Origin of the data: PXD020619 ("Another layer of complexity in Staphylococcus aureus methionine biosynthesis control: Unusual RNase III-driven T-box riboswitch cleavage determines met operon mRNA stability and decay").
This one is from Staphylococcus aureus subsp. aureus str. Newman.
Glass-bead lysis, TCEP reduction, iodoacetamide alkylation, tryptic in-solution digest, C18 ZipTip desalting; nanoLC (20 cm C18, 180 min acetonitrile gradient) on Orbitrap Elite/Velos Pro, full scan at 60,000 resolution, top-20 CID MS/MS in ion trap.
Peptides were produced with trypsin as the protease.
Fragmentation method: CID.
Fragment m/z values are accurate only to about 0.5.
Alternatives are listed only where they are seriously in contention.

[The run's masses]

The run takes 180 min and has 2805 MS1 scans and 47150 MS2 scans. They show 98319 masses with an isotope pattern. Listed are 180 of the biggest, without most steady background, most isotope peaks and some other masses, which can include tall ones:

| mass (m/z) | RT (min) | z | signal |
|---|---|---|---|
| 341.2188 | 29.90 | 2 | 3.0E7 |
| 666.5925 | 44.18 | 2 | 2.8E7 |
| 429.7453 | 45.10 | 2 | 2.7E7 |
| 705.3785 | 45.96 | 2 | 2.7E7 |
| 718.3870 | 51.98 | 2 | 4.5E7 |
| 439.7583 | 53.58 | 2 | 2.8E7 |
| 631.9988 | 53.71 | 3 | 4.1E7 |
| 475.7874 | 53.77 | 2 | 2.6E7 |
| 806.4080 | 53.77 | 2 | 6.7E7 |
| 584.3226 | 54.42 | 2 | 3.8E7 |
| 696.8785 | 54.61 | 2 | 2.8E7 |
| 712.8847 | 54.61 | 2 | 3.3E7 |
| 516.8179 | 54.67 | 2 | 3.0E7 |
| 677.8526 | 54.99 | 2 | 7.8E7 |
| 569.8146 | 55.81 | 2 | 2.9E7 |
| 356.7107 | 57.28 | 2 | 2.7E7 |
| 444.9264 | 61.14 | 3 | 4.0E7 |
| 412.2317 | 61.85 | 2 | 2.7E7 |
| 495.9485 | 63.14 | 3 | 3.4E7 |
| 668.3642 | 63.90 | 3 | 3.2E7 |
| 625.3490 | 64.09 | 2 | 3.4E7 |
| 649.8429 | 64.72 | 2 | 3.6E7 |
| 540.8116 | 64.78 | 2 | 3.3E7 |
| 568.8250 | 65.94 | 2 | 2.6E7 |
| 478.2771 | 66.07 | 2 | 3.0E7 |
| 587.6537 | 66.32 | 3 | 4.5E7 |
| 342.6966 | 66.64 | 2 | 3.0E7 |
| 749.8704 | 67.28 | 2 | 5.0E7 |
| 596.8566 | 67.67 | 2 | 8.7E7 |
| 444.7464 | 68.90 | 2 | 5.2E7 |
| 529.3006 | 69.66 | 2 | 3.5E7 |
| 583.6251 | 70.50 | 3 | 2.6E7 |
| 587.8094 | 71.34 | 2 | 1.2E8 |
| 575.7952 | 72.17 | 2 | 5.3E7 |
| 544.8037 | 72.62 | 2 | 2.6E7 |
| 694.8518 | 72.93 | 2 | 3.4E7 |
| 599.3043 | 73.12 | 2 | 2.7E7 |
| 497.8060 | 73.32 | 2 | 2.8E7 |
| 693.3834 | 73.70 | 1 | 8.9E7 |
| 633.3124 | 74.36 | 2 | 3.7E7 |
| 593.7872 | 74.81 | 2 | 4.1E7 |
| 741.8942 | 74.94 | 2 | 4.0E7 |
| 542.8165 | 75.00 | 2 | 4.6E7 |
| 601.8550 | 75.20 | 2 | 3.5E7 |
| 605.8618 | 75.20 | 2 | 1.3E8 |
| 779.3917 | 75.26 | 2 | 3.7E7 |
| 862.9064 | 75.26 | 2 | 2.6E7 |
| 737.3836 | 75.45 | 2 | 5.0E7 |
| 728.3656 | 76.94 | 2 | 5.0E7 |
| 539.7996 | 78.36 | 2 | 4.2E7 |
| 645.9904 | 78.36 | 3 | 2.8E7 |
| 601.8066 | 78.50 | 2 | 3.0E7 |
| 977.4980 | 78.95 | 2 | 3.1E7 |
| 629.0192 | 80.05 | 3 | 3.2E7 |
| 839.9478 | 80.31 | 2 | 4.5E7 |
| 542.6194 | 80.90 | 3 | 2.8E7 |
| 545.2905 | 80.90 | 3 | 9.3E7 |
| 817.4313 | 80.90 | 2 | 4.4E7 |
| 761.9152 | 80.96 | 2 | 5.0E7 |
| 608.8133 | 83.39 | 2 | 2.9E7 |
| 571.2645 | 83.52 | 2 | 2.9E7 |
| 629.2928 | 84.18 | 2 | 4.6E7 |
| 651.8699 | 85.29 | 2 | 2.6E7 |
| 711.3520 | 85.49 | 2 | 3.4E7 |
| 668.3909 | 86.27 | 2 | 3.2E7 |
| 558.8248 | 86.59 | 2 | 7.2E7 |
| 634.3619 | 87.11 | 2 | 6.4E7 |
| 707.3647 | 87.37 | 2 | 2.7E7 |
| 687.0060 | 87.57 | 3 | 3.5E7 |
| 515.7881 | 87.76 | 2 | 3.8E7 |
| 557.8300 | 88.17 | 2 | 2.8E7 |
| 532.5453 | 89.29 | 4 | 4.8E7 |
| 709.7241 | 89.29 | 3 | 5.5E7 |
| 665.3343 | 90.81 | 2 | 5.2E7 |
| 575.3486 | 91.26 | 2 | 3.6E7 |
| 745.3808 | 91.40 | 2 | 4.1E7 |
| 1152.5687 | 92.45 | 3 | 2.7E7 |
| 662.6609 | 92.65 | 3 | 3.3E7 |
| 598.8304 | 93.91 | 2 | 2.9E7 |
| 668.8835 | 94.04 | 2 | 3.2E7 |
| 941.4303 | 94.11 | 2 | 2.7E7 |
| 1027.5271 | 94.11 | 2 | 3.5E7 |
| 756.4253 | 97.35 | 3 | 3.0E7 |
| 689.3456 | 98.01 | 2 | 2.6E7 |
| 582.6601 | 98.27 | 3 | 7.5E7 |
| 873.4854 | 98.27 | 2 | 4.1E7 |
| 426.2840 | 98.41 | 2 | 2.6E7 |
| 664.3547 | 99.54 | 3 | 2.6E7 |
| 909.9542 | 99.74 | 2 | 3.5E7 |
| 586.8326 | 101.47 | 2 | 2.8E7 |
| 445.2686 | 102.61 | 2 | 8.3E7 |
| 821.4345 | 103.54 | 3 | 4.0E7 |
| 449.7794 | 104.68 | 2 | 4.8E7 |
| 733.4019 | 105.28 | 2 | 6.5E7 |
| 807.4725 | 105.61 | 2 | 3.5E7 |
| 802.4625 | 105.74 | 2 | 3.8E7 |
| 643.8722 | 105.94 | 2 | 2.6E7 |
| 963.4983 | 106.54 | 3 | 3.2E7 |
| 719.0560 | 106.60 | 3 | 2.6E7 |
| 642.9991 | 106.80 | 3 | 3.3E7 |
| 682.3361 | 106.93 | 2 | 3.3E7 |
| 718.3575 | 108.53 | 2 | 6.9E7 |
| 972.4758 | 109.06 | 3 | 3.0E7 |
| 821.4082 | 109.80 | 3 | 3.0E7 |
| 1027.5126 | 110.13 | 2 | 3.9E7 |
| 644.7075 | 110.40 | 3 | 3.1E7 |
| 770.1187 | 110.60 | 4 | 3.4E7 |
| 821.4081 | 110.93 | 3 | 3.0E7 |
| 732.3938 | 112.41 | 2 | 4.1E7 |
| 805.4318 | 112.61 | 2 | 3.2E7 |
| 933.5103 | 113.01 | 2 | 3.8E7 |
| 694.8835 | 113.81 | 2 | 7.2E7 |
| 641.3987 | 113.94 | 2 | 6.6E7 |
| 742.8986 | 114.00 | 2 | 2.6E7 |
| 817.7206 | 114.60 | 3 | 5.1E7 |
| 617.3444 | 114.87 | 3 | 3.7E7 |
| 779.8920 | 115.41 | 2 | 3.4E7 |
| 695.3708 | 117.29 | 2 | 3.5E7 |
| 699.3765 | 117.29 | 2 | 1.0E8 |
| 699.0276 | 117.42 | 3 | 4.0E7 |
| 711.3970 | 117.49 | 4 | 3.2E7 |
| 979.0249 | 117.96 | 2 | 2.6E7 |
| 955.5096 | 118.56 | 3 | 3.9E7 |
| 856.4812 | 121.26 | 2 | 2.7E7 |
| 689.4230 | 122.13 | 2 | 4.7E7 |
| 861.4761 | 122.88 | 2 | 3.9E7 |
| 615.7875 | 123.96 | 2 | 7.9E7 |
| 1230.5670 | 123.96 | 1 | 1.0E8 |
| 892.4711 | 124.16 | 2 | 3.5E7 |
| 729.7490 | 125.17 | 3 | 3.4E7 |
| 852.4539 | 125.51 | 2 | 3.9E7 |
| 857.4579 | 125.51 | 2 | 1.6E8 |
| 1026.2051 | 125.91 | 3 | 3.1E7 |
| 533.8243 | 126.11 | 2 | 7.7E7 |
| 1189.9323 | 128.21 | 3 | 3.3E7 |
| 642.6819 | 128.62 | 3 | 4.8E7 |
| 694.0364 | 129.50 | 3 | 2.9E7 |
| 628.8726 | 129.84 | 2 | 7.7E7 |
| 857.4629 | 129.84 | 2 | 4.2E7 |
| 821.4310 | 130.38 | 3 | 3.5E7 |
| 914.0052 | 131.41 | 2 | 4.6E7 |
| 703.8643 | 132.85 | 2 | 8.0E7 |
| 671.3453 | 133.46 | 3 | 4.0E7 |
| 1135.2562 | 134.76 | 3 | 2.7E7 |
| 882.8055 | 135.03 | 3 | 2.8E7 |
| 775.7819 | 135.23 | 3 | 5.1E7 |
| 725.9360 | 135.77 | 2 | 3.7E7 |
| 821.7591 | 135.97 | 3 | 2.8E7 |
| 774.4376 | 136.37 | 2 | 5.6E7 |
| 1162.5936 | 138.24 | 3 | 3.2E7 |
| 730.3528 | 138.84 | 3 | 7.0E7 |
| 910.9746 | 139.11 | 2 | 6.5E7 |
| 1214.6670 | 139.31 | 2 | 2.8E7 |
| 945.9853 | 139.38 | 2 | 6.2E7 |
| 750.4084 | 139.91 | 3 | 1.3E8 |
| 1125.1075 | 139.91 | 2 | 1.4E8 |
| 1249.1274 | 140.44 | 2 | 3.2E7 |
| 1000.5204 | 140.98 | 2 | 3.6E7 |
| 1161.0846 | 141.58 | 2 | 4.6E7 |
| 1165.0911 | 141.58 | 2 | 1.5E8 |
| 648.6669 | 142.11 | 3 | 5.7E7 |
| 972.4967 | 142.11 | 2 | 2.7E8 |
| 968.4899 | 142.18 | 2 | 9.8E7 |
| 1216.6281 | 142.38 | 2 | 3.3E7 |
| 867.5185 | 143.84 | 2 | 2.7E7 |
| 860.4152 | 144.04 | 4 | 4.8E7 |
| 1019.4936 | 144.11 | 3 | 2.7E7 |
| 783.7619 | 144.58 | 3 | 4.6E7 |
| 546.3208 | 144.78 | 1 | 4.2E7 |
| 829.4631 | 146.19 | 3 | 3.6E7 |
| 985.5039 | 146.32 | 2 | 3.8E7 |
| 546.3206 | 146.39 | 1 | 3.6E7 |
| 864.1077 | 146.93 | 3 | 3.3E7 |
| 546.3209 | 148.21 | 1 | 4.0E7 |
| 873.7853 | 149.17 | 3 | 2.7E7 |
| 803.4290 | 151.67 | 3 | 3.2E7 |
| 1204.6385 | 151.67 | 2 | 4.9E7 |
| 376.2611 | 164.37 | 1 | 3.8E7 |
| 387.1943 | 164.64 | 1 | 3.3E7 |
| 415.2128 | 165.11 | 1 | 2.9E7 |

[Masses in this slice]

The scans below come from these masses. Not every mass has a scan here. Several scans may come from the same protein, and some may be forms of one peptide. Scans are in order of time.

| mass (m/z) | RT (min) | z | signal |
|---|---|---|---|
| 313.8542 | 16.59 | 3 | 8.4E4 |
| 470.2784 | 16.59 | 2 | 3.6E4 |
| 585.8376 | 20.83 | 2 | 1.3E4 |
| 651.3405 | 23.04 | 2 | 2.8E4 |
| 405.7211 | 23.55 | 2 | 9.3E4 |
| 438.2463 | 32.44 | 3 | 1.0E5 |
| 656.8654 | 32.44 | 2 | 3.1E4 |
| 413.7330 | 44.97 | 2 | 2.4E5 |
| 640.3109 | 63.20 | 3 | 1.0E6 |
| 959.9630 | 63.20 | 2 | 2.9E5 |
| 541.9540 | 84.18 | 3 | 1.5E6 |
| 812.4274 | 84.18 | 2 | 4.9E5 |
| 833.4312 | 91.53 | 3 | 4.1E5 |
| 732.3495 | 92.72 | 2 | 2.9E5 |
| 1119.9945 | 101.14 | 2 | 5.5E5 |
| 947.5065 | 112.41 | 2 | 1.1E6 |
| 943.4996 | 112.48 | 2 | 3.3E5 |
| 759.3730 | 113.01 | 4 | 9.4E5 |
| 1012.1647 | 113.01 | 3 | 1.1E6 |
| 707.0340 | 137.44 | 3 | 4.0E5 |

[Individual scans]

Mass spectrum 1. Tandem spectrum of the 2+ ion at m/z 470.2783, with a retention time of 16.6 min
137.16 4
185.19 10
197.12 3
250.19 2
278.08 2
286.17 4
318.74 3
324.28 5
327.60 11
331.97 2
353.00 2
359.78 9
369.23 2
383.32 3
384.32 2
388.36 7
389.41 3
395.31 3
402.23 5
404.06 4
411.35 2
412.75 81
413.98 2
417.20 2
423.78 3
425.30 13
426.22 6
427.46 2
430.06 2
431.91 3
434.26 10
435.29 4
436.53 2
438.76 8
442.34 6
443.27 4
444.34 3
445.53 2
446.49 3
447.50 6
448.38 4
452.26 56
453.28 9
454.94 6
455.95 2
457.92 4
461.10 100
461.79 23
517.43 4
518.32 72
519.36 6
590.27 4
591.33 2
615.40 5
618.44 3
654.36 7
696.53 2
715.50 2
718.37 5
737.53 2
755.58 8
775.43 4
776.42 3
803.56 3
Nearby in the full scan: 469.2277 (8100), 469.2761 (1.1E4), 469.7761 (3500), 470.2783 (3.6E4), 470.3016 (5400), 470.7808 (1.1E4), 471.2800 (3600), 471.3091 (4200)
Interpretation: DGLK[+8.0142]PVHR[+10.0083]
Assignment confidence: almost certain
Protein: DNA gyrase subunit A (gyrA, P20831)
Ion assignments: y1 185.19 | b3 286.17 | y5^2+ 327.60 | y7^2+ 412.75 | prec-H2O^2+ 461.10 | y4 518.32 | b5 519.36 | b6 618.44 | b7-H2O 737.53 | b7 755.58

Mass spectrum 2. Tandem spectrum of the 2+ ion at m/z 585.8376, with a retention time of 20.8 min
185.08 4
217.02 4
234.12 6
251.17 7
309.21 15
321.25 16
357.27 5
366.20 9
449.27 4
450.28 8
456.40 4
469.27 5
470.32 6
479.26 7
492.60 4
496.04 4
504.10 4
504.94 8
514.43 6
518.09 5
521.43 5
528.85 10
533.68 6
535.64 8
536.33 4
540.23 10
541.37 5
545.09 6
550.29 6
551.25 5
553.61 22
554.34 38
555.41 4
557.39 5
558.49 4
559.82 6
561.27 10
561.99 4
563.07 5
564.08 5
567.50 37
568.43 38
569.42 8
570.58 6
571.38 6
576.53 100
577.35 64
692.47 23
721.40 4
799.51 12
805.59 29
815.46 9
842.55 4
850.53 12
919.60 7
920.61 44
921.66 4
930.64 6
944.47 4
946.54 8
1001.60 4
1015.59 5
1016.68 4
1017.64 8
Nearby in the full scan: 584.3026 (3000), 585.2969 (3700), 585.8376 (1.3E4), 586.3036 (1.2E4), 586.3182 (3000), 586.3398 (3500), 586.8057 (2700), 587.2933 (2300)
Interpretation: NK[+8.0142]DILEEK[+8.0142]R[+10.0083]
Assignment confidence: almost certain
Protein: YhaN AAA domain-containing protein (NWMN_1735, A0A0H3K8Z9)
Ion assignments: y1 185.08 | b2-NH3 234.12 | b2 251.17 | y2 321.25 | b3 366.20 | y3 450.28 | b4 479.26 | y8^2+ 528.85 | y4-H2O 561.27 | prec-H2O^2+ 576.53 | y5 692.47 | b6 721.40 | y6 805.59 | b7 850.53 | y7 920.61 | y7 13C 921.66

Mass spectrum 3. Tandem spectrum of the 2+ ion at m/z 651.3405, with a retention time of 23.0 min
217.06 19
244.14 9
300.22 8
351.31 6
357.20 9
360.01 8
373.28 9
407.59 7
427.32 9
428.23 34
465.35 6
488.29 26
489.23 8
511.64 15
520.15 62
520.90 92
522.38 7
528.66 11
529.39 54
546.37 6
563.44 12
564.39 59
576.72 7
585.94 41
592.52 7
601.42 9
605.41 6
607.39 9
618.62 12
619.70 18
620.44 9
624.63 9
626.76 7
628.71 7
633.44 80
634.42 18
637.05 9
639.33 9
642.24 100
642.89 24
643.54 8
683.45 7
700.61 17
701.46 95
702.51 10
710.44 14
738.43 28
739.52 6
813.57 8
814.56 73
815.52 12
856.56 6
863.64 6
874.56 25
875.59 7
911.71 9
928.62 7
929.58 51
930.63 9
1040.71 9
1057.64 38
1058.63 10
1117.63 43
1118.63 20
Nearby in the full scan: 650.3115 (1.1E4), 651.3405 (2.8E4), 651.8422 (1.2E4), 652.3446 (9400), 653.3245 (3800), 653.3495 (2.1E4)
Interpretation: MIQDLHK[+8.0142]QDR[+10.0083]
Assignment confidence: almost certain
Protein: Ribosome-binding factor A (rbfA, A6QGG9)
Ion assignments: a2 217.06 | y2 300.22 | y5^2+ 351.31 | b3 373.28 | y3 428.23 | y7^2+ 465.35 | b4 488.29 | b4 13C 489.23 | y8^2+ 529.39 | y4-H2O 546.37 | y4 564.39 | y9^2+ 585.94 | b5 601.42 | prec-H2O^2+ 642.24 | y5-H2O 683.45 | y5 701.46 | y5 13C 702.51 | a6 710.44 | b6 738.43 | b6 13C 739.52 | y6 814.56 | y6 13C 815.52 | b7-H2O 856.56 | b7 874.56 | b7 13C 875.59 | y7 929.58 | y7 13C 930.63 | y8 1057.64 | y8 13C 1058.63 | b9 1117.63 | b9 13C 1118.63

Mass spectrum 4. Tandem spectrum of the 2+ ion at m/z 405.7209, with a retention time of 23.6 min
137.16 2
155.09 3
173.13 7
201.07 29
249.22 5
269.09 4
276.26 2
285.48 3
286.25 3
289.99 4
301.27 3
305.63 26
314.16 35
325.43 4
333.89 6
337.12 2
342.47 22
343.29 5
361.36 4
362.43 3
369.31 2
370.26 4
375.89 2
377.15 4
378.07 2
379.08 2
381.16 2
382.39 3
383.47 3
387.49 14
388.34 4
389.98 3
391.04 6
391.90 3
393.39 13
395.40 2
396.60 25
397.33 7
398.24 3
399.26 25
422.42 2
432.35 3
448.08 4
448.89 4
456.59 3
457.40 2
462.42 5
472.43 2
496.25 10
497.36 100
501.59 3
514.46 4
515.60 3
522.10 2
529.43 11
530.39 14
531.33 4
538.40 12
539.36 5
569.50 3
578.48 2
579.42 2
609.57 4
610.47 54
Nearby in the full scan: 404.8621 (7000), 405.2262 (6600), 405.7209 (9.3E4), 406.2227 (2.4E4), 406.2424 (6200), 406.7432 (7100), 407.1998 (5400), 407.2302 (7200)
Interpretation: AELPQSR[+10.0083]
Assignment confidence: highly likely
Protein: DNA gyrase subunit A (gyrA, P20831)
Ion assignments: a2 173.13 | b2 201.07 | y5^2+ 305.63 | b3 314.16 | b4-H2O 393.39 | prec-H2O^2+ 396.60 | y4 497.36 | y5 610.47

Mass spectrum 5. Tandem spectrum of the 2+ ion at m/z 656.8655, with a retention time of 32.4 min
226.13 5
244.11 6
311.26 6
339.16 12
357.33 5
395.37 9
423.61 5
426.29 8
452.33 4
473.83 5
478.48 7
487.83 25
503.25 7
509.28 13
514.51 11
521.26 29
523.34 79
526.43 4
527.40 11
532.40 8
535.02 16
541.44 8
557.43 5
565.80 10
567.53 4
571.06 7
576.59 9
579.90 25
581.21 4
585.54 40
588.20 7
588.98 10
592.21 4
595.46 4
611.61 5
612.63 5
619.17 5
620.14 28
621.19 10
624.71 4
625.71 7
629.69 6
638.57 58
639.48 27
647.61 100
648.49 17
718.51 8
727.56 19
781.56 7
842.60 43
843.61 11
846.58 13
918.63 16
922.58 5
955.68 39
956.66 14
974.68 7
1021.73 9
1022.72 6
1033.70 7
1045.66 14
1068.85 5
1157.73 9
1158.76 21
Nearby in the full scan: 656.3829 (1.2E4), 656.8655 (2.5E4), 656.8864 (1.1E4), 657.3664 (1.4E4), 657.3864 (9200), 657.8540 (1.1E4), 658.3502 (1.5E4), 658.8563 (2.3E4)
Interpretation: IR[+10.0083]DHWQQALK[+8.0142]
Assignment confidence: almost certain
Protein: YhaN AAA domain-containing protein (NWMN_1735, A0A0H3K8Z9)
Ion assignments: b3 395.37 | b7^2+ 487.83 | b4-H2O or b8-H2O^2+ 514.51 | b8^2+ 523.34 | b4 532.40 | b9^2+ 579.90 | y5 595.46 | prec-H2O^2+ 647.61 | b5 718.51 | y6 781.56 | b6 846.58 | y7 918.63 | b7 974.68 | y8 1033.70 | b8 1045.66 | b9 1158.76

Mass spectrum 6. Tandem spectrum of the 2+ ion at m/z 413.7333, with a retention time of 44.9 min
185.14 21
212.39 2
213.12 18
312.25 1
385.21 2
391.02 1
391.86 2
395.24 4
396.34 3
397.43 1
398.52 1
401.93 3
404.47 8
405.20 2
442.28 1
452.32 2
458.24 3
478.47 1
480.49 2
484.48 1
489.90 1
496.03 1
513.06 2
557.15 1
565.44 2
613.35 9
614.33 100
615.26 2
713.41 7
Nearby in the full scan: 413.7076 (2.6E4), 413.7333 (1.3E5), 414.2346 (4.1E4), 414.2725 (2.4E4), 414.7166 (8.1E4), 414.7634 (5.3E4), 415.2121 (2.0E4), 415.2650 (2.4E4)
Interpretation: IVGDVMGK[+8.0142]
Assignment confidence: almost certain
Protein: DNA gyrase subunit A (gyrA, P20831)
Ion assignments: a2 185.14 | b2 213.12 | prec-H2O^2+ 404.47 | y6 614.33 | y7 713.41

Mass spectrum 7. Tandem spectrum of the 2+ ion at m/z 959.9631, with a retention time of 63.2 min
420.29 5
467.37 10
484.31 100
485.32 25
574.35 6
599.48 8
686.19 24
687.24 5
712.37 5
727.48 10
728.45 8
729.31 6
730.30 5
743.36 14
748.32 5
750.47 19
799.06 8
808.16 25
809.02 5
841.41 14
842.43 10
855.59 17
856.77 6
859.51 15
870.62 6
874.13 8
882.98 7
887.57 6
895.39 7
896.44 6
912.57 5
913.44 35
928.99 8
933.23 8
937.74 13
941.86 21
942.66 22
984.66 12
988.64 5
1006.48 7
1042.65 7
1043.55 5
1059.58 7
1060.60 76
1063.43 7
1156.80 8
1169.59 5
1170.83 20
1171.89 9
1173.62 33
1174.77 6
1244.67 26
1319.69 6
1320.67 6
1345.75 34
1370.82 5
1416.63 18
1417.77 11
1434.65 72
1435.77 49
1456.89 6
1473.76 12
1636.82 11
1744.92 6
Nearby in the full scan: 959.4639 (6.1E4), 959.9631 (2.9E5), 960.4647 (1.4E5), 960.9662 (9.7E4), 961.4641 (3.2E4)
Interpretation: GPQYQTAIFYTNDHQK[+8.0142]
Assignment confidence: almost certain
Protein: Peptide methionine sulfoxide reductase MsrA 1 (msrA1, P0A081)
Ion assignments: y3 420.29 | b5 574.35 | y6 750.47 | b8-H2O 841.41 | b8 859.51 | y7-H2O 895.39 | y7 913.44 | b9-H2O 988.64 | b9 1006.48 | y8-H2O 1042.65 | y8 1060.60 | b10 1169.59 | y9 1173.62 | y9 13C 1174.77 | y10 1244.67 | y11 1345.75 | y12-NH3 1456.89 | y12 1473.76 | y13 or b14 1636.82

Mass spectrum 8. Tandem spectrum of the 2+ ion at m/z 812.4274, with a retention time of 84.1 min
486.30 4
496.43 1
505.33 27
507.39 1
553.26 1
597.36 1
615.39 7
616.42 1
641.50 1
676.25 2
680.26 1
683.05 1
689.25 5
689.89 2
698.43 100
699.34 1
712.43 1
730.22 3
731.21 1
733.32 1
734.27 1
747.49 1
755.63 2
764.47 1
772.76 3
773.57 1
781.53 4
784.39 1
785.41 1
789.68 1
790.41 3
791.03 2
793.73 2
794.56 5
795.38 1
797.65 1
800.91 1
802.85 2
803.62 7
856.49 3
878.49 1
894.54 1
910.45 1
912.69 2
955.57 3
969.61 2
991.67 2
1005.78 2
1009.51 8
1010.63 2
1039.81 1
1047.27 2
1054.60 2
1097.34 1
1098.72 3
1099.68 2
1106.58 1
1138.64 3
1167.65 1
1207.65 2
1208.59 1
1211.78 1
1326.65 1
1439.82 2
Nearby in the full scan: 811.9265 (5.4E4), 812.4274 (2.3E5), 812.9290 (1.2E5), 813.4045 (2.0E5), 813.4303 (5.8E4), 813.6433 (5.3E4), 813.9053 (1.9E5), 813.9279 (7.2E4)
Interpretation: IDGITDLR[+10.0083]DETSLR[+10.0083]
Assignment confidence: almost certain
Protein: DNA gyrase subunit A (gyrA, P20831)
Ion assignments: y4 486.30 | y8^2+ or b9^2+ 505.33 | y12^2+ 698.43 | y6 730.22 | y6 13C 731.21 | prec-H2O^2+ 803.62 | y8 or b9 1009.51 | b10 1138.64

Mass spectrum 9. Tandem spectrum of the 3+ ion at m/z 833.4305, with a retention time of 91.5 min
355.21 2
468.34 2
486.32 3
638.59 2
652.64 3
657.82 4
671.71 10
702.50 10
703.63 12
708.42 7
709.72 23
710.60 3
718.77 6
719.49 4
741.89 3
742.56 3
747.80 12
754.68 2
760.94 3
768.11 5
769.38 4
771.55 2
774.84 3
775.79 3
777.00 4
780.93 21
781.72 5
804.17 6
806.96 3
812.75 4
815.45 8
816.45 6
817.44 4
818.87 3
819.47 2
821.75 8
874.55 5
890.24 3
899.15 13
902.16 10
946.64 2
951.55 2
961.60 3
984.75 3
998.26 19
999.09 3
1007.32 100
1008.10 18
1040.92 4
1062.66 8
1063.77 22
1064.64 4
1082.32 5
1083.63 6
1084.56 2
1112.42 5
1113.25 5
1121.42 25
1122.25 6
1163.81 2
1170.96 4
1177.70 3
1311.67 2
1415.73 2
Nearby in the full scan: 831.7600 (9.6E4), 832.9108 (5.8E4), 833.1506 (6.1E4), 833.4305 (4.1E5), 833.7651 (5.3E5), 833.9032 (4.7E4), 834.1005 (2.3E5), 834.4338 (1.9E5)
Interpretation: unassigned

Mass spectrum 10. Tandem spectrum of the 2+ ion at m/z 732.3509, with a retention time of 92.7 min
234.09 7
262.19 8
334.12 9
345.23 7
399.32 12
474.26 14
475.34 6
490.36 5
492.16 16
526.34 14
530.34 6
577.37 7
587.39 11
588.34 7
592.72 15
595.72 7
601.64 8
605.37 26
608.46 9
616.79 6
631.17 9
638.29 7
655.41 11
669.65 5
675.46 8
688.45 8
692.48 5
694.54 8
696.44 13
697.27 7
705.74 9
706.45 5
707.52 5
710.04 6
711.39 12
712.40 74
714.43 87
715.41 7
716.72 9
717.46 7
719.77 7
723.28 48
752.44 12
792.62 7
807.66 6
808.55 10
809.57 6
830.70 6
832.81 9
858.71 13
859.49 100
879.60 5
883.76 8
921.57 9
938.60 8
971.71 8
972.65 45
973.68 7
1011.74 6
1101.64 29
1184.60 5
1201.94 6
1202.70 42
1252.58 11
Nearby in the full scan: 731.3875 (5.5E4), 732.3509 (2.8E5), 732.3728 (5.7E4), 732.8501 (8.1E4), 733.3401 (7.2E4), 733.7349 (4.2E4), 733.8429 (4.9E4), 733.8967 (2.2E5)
Interpretation: NFTEIFGENEAGK[+8.0142]
Assignment confidence: almost certain
Protein: YhaN AAA domain-containing protein (NWMN_1735, A0A0H3K8Z9)
Ion assignments: b2 262.19 | b3-H2O 345.23 | b4-H2O 474.26 | b4 492.16 | y5 526.34 | a5 577.37 | b5-H2O 587.39 | b5 605.37 | y6-NH3 638.29 | y6 655.41 | y12^2+ 675.46 | y7 712.40 | prec-H2O^2+ 723.28 | b6 752.44 | y8 859.49 | b8 938.60 | y9 972.65 | y9 13C 973.68 | y10 1101.64 | y11-H2O 1184.60 | y11 1202.70 | b11 1252.58

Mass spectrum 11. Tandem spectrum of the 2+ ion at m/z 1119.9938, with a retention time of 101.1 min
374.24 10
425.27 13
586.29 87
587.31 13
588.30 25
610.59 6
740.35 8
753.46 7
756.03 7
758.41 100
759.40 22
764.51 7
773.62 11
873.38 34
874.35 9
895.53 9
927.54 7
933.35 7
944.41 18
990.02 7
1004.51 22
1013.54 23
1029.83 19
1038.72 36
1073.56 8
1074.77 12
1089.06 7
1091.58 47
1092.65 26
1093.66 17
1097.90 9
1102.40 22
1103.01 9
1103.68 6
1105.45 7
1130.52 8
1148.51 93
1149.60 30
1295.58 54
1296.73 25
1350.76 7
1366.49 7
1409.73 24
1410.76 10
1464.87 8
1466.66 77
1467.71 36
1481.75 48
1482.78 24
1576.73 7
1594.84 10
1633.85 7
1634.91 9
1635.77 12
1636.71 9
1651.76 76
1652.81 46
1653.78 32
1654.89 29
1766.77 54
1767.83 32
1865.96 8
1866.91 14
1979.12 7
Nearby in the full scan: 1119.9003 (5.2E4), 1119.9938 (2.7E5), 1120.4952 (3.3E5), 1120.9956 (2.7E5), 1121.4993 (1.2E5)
Interpretation: YPLVDGQGNFGSMDGDGAAAMR[+10.0083]
Assignment confidence: almost certain
Protein: DNA gyrase subunit A (gyrA, P20831)
Ion assignments: b3 374.24 | y6 586.29 | y6 13C 587.31 | b5 588.30 | y8-H2O 740.35 | y8 758.41 | y8 13C 759.40 | b7 773.62 | y9 873.38 | y9 13C 874.35 | b9-NH3 927.54 | y19^2+ 933.35 | b9 944.41 | y20^2+ 990.02 | y10 1004.51 | y21^2+ 1038.72 | b10-H2O 1073.56 | b10 or y11 1091.58 | y12-H2O or b11-H2O 1130.52 | y12 1148.51 | y12 13C 1149.60 | y13 1295.58 | y13 13C 1296.73 | b13 1366.49 | y14 1409.73 | y14 13C 1410.76 | y15 1466.66 | y15 13C 1467.71 | b14 1481.75 | b14 13C 1482.78 | y16-H2O 1576.73 | y16 1594.84 | y17-H2O 1633.85 | b16-H2O 1635.77 | y17 1651.76 | y17 13C 1652.81 | y18 1766.77 | y18 13C 1767.83 | y19 1865.96

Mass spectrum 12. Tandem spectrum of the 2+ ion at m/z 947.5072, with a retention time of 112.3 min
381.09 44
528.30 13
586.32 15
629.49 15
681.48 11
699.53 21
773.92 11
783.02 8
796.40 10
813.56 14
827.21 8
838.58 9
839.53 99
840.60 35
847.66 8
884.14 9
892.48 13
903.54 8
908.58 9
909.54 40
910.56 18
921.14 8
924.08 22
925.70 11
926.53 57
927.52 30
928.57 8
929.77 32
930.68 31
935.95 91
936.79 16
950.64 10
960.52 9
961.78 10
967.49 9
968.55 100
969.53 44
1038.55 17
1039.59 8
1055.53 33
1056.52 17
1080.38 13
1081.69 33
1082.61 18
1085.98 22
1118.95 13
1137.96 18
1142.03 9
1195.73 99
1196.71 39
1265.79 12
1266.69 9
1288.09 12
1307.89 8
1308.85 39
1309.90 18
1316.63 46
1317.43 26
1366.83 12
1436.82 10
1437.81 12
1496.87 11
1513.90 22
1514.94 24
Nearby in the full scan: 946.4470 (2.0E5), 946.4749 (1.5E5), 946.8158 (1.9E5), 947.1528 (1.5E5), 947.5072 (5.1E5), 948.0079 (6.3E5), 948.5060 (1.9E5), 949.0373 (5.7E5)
Interpretation: SLEQQLNIEPITFPEK[+8.0142]
Assignment confidence: almost certain
Protein: YhaN AAA domain-containing protein (NWMN_1735, A0A0H3K8Z9)
Ion assignments: y4 528.30 | b5 586.32 | y5 629.49 | b6-H2O 681.48 | b6 699.53 | y13^2+ 783.02 | b7-NH3 796.40 | b7 813.56 | y7 839.53 | y7 13C 840.60 | y14^2+ 847.66 | b8-H2O 908.58 | b8-NH3 909.54 | b8-NH3 13C 910.56 | b8 926.53 | b8 13C 927.52 | y8 968.55 | y8 13C 969.53 | b9-NH3 1038.55 | b9-NH3 13C 1039.59 | b9 1055.53 | b9 13C 1056.52 | y9 1081.69 | y9 13C 1082.61 | y10 1195.73 | y10 13C 1196.71 | b11 1265.79 | b11 13C 1266.69 | y11 1308.85 | y11 13C 1309.90 | b12 1366.83 | y12 1436.82 | b13-NH3 1496.87 | b13 1513.90 | b13 13C 1514.94

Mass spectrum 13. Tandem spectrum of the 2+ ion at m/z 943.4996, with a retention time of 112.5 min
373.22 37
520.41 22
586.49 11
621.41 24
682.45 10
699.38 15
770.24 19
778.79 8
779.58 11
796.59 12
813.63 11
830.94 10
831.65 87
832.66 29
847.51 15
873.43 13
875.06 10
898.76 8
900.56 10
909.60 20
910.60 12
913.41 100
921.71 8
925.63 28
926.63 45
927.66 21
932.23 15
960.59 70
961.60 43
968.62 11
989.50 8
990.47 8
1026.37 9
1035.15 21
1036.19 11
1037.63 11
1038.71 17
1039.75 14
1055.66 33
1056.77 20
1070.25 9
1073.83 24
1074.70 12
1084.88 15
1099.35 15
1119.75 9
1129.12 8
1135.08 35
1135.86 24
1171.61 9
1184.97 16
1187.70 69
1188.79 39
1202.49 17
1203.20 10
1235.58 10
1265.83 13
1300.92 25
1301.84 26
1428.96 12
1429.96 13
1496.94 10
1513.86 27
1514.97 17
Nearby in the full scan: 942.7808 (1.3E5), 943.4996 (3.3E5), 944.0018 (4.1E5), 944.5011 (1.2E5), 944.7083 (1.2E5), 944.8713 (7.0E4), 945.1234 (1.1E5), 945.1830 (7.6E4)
Against scan 12, this peptide measures about 8.02 Da lighter. Shared peaks include that scan's b5, b6, b8, b9, b11 and b13. Shifted by that mass: that scan's y4 to 520.41, y5 to 621.41, y7 to 831.65, y8 to 960.59, y9 to 1073.83.
Interpretation: SLEQQLNIEPITFPEK
Assignment confidence: almost certain
Protein: YhaN AAA domain-containing protein (NWMN_1735, A0A0H3K8Z9)
Ion assignments: y3 373.22 | y4 520.41 | b5 586.49 | y5 621.41 | b6-NH3 682.45 | b6 699.38 | b7-NH3 796.59 | b7 or y7-H2O 813.63 | y7 831.65 | y7 13C 832.66 | a8 898.76 | b8-NH3 909.60 | b8-NH3 13C 910.60 | b8 926.63 | b8 13C 927.66 | y8 960.59 | y8 13C 961.60 | b9-H2O 1037.63 | b9-NH3 1038.71 | b9-NH3 13C 1039.75 | b9 1055.66 | b9 13C 1056.77 | y9 1073.83 | y9 13C 1074.70 | y10 1187.70 | y10 13C 1188.79 | b11 1265.83 | y11 1300.92 | y11 13C 1301.84 | y12 1428.96 | y12 13C 1429.96 | b13-NH3 1496.94 | b13 1513.86 | b13 13C 1514.97

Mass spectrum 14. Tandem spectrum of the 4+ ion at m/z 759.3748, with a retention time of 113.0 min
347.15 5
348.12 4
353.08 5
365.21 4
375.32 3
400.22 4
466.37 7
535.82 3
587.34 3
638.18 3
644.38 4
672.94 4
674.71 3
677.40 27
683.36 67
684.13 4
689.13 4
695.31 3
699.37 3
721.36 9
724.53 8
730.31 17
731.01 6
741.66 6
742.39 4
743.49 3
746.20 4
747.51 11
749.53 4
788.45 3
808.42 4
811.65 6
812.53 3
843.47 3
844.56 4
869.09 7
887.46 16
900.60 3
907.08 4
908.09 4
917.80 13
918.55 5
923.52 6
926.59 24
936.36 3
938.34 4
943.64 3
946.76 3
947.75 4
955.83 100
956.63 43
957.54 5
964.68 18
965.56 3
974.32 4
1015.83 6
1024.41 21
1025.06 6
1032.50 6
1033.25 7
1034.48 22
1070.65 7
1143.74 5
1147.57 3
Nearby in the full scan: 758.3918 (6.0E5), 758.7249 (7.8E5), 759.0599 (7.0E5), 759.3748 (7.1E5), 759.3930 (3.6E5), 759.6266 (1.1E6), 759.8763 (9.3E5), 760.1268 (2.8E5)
Interpretation: DINK[+8.0142]DTIDFIDNYDGNER[+10.0083]EPSVLPAR[+10.0083]
Assignment confidence: almost certain
Protein: DNA gyrase subunit A (gyrA, P20831)
Ion assignments: y4 466.37 | b6-H2O 677.40 | b6 695.31 | y13-H2O^2+ 721.36 | y13^2+ 730.31 | y7 749.53 | b13^2+ 788.45 | b7 808.42 | y15^2+ 869.09 | y16-H2O^2+ or y16-NH3^2+ 917.80 | b8 923.52 | y16^2+ 926.59 | b9 1070.65 | b19^2+ 1143.74

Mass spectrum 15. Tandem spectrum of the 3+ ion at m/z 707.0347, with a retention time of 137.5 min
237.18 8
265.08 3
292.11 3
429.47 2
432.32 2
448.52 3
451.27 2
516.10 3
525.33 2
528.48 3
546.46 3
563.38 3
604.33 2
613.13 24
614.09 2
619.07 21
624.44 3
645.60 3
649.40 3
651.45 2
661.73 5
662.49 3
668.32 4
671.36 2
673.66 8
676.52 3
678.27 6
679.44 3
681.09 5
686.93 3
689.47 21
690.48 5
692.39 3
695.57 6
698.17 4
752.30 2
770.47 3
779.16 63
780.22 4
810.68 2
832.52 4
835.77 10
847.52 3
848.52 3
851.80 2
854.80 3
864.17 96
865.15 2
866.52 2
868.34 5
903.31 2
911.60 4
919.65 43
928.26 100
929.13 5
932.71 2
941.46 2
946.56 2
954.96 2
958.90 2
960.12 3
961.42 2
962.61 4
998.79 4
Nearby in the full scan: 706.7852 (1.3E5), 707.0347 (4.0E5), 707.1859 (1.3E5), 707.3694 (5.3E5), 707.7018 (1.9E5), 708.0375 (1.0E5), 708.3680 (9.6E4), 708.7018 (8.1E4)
Interpretation: TYQGIFSFDVLGLQDIHR[+10.0083]
Assignment confidence: highly likely
Protein: YhaN AAA domain-containing protein (NWMN_1735, A0A0H3K8Z9)
Ion assignments: a2 237.18 | b2 265.08 | b5 563.38 | y16-H2O^3+ 613.13 | y16^3+ 619.07 | y5 678.27 | y5 13C 679.44 | b6-H2O 692.39 | y13^2+ 779.16 | y14^2+ 835.77 | y15^2+ 864.17 | y16^2+ 928.26 | y8 961.42

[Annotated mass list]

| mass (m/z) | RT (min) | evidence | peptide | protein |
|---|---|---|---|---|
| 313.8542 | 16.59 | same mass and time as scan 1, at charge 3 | DGLK[+8.0142]PVHR[+10.0083] | gyrA |
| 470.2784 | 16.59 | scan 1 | DGLK[+8.0142]PVHR[+10.0083] | gyrA |
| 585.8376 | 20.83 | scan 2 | NK[+8.0142]DILEEK[+8.0142]R[+10.0083] | YhaN AAA domain-containing protein (A0A0H3K8Z9) |
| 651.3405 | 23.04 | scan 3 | MIQDLHK[+8.0142]QDR[+10.0083] | rbfA |
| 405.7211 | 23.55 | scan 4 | AELPQSR[+10.0083] | gyrA |
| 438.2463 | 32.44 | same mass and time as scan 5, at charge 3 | IR[+10.0083]DHWQQALK[+8.0142] | YhaN AAA domain-containing protein (A0A0H3K8Z9) |
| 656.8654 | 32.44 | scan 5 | IR[+10.0083]DHWQQALK[+8.0142] | YhaN AAA domain-containing protein (A0A0H3K8Z9) |
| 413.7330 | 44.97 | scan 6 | IVGDVMGK[+8.0142] | gyrA |
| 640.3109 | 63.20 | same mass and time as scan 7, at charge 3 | GPQYQTAIFYTNDHQK[+8.0142] | msrA1 |
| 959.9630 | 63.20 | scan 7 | GPQYQTAIFYTNDHQK[+8.0142] | msrA1 |
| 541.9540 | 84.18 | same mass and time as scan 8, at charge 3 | IDGITDLR[+10.0083]DETSLR[+10.0083] | gyrA |
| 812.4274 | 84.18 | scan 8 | IDGITDLR[+10.0083]DETSLR[+10.0083] | gyrA |
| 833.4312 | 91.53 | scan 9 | no label | - |
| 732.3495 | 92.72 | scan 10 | NFTEIFGENEAGK[+8.0142] | YhaN AAA domain-containing protein (A0A0H3K8Z9) |
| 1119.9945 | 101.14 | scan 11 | YPLVDGQGNFGSMDGDGAAAMR[+10.0083] | gyrA |
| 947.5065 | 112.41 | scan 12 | SLEQQLNIEPITFPEK[+8.0142] | YhaN AAA domain-containing protein (A0A0H3K8Z9) |
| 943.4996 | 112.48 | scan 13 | SLEQQLNIEPITFPEK | YhaN AAA domain-containing protein (A0A0H3K8Z9) |
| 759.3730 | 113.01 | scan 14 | DINK[+8.0142]DTIDFIDNYDGNER[+10.0083]EPSVLPAR[+10.0083] | gyrA |
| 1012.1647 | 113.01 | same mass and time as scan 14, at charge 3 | DINK[+8.0142]DTIDFIDNYDGNER[+10.0083]EPSVLPAR[+10.0083] | gyrA |
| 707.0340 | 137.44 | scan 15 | TYQGIFSFDVLGLQDIHR[+10.0083] | YhaN AAA domain-containing protein (A0A0H3K8Z9) |

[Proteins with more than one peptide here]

- Scans 1, 4, 6, 8, 11 and 14: 6 peptides of DNA gyrase subunit A (gyrA, P20831). These scans cover residues 2-8, 40-47, 70-77, 101-122, 138-163 and 286-299 of its 889 residues.
- Scans 2, 5, 10, 12, 13 and 15: 5 peptides of YhaN AAA domain-containing protein (NWMN_1735, A0A0H3K8Z9). These scans cover residues 24-36, 121-138, 254-269 and 547-565 of its 978 residues.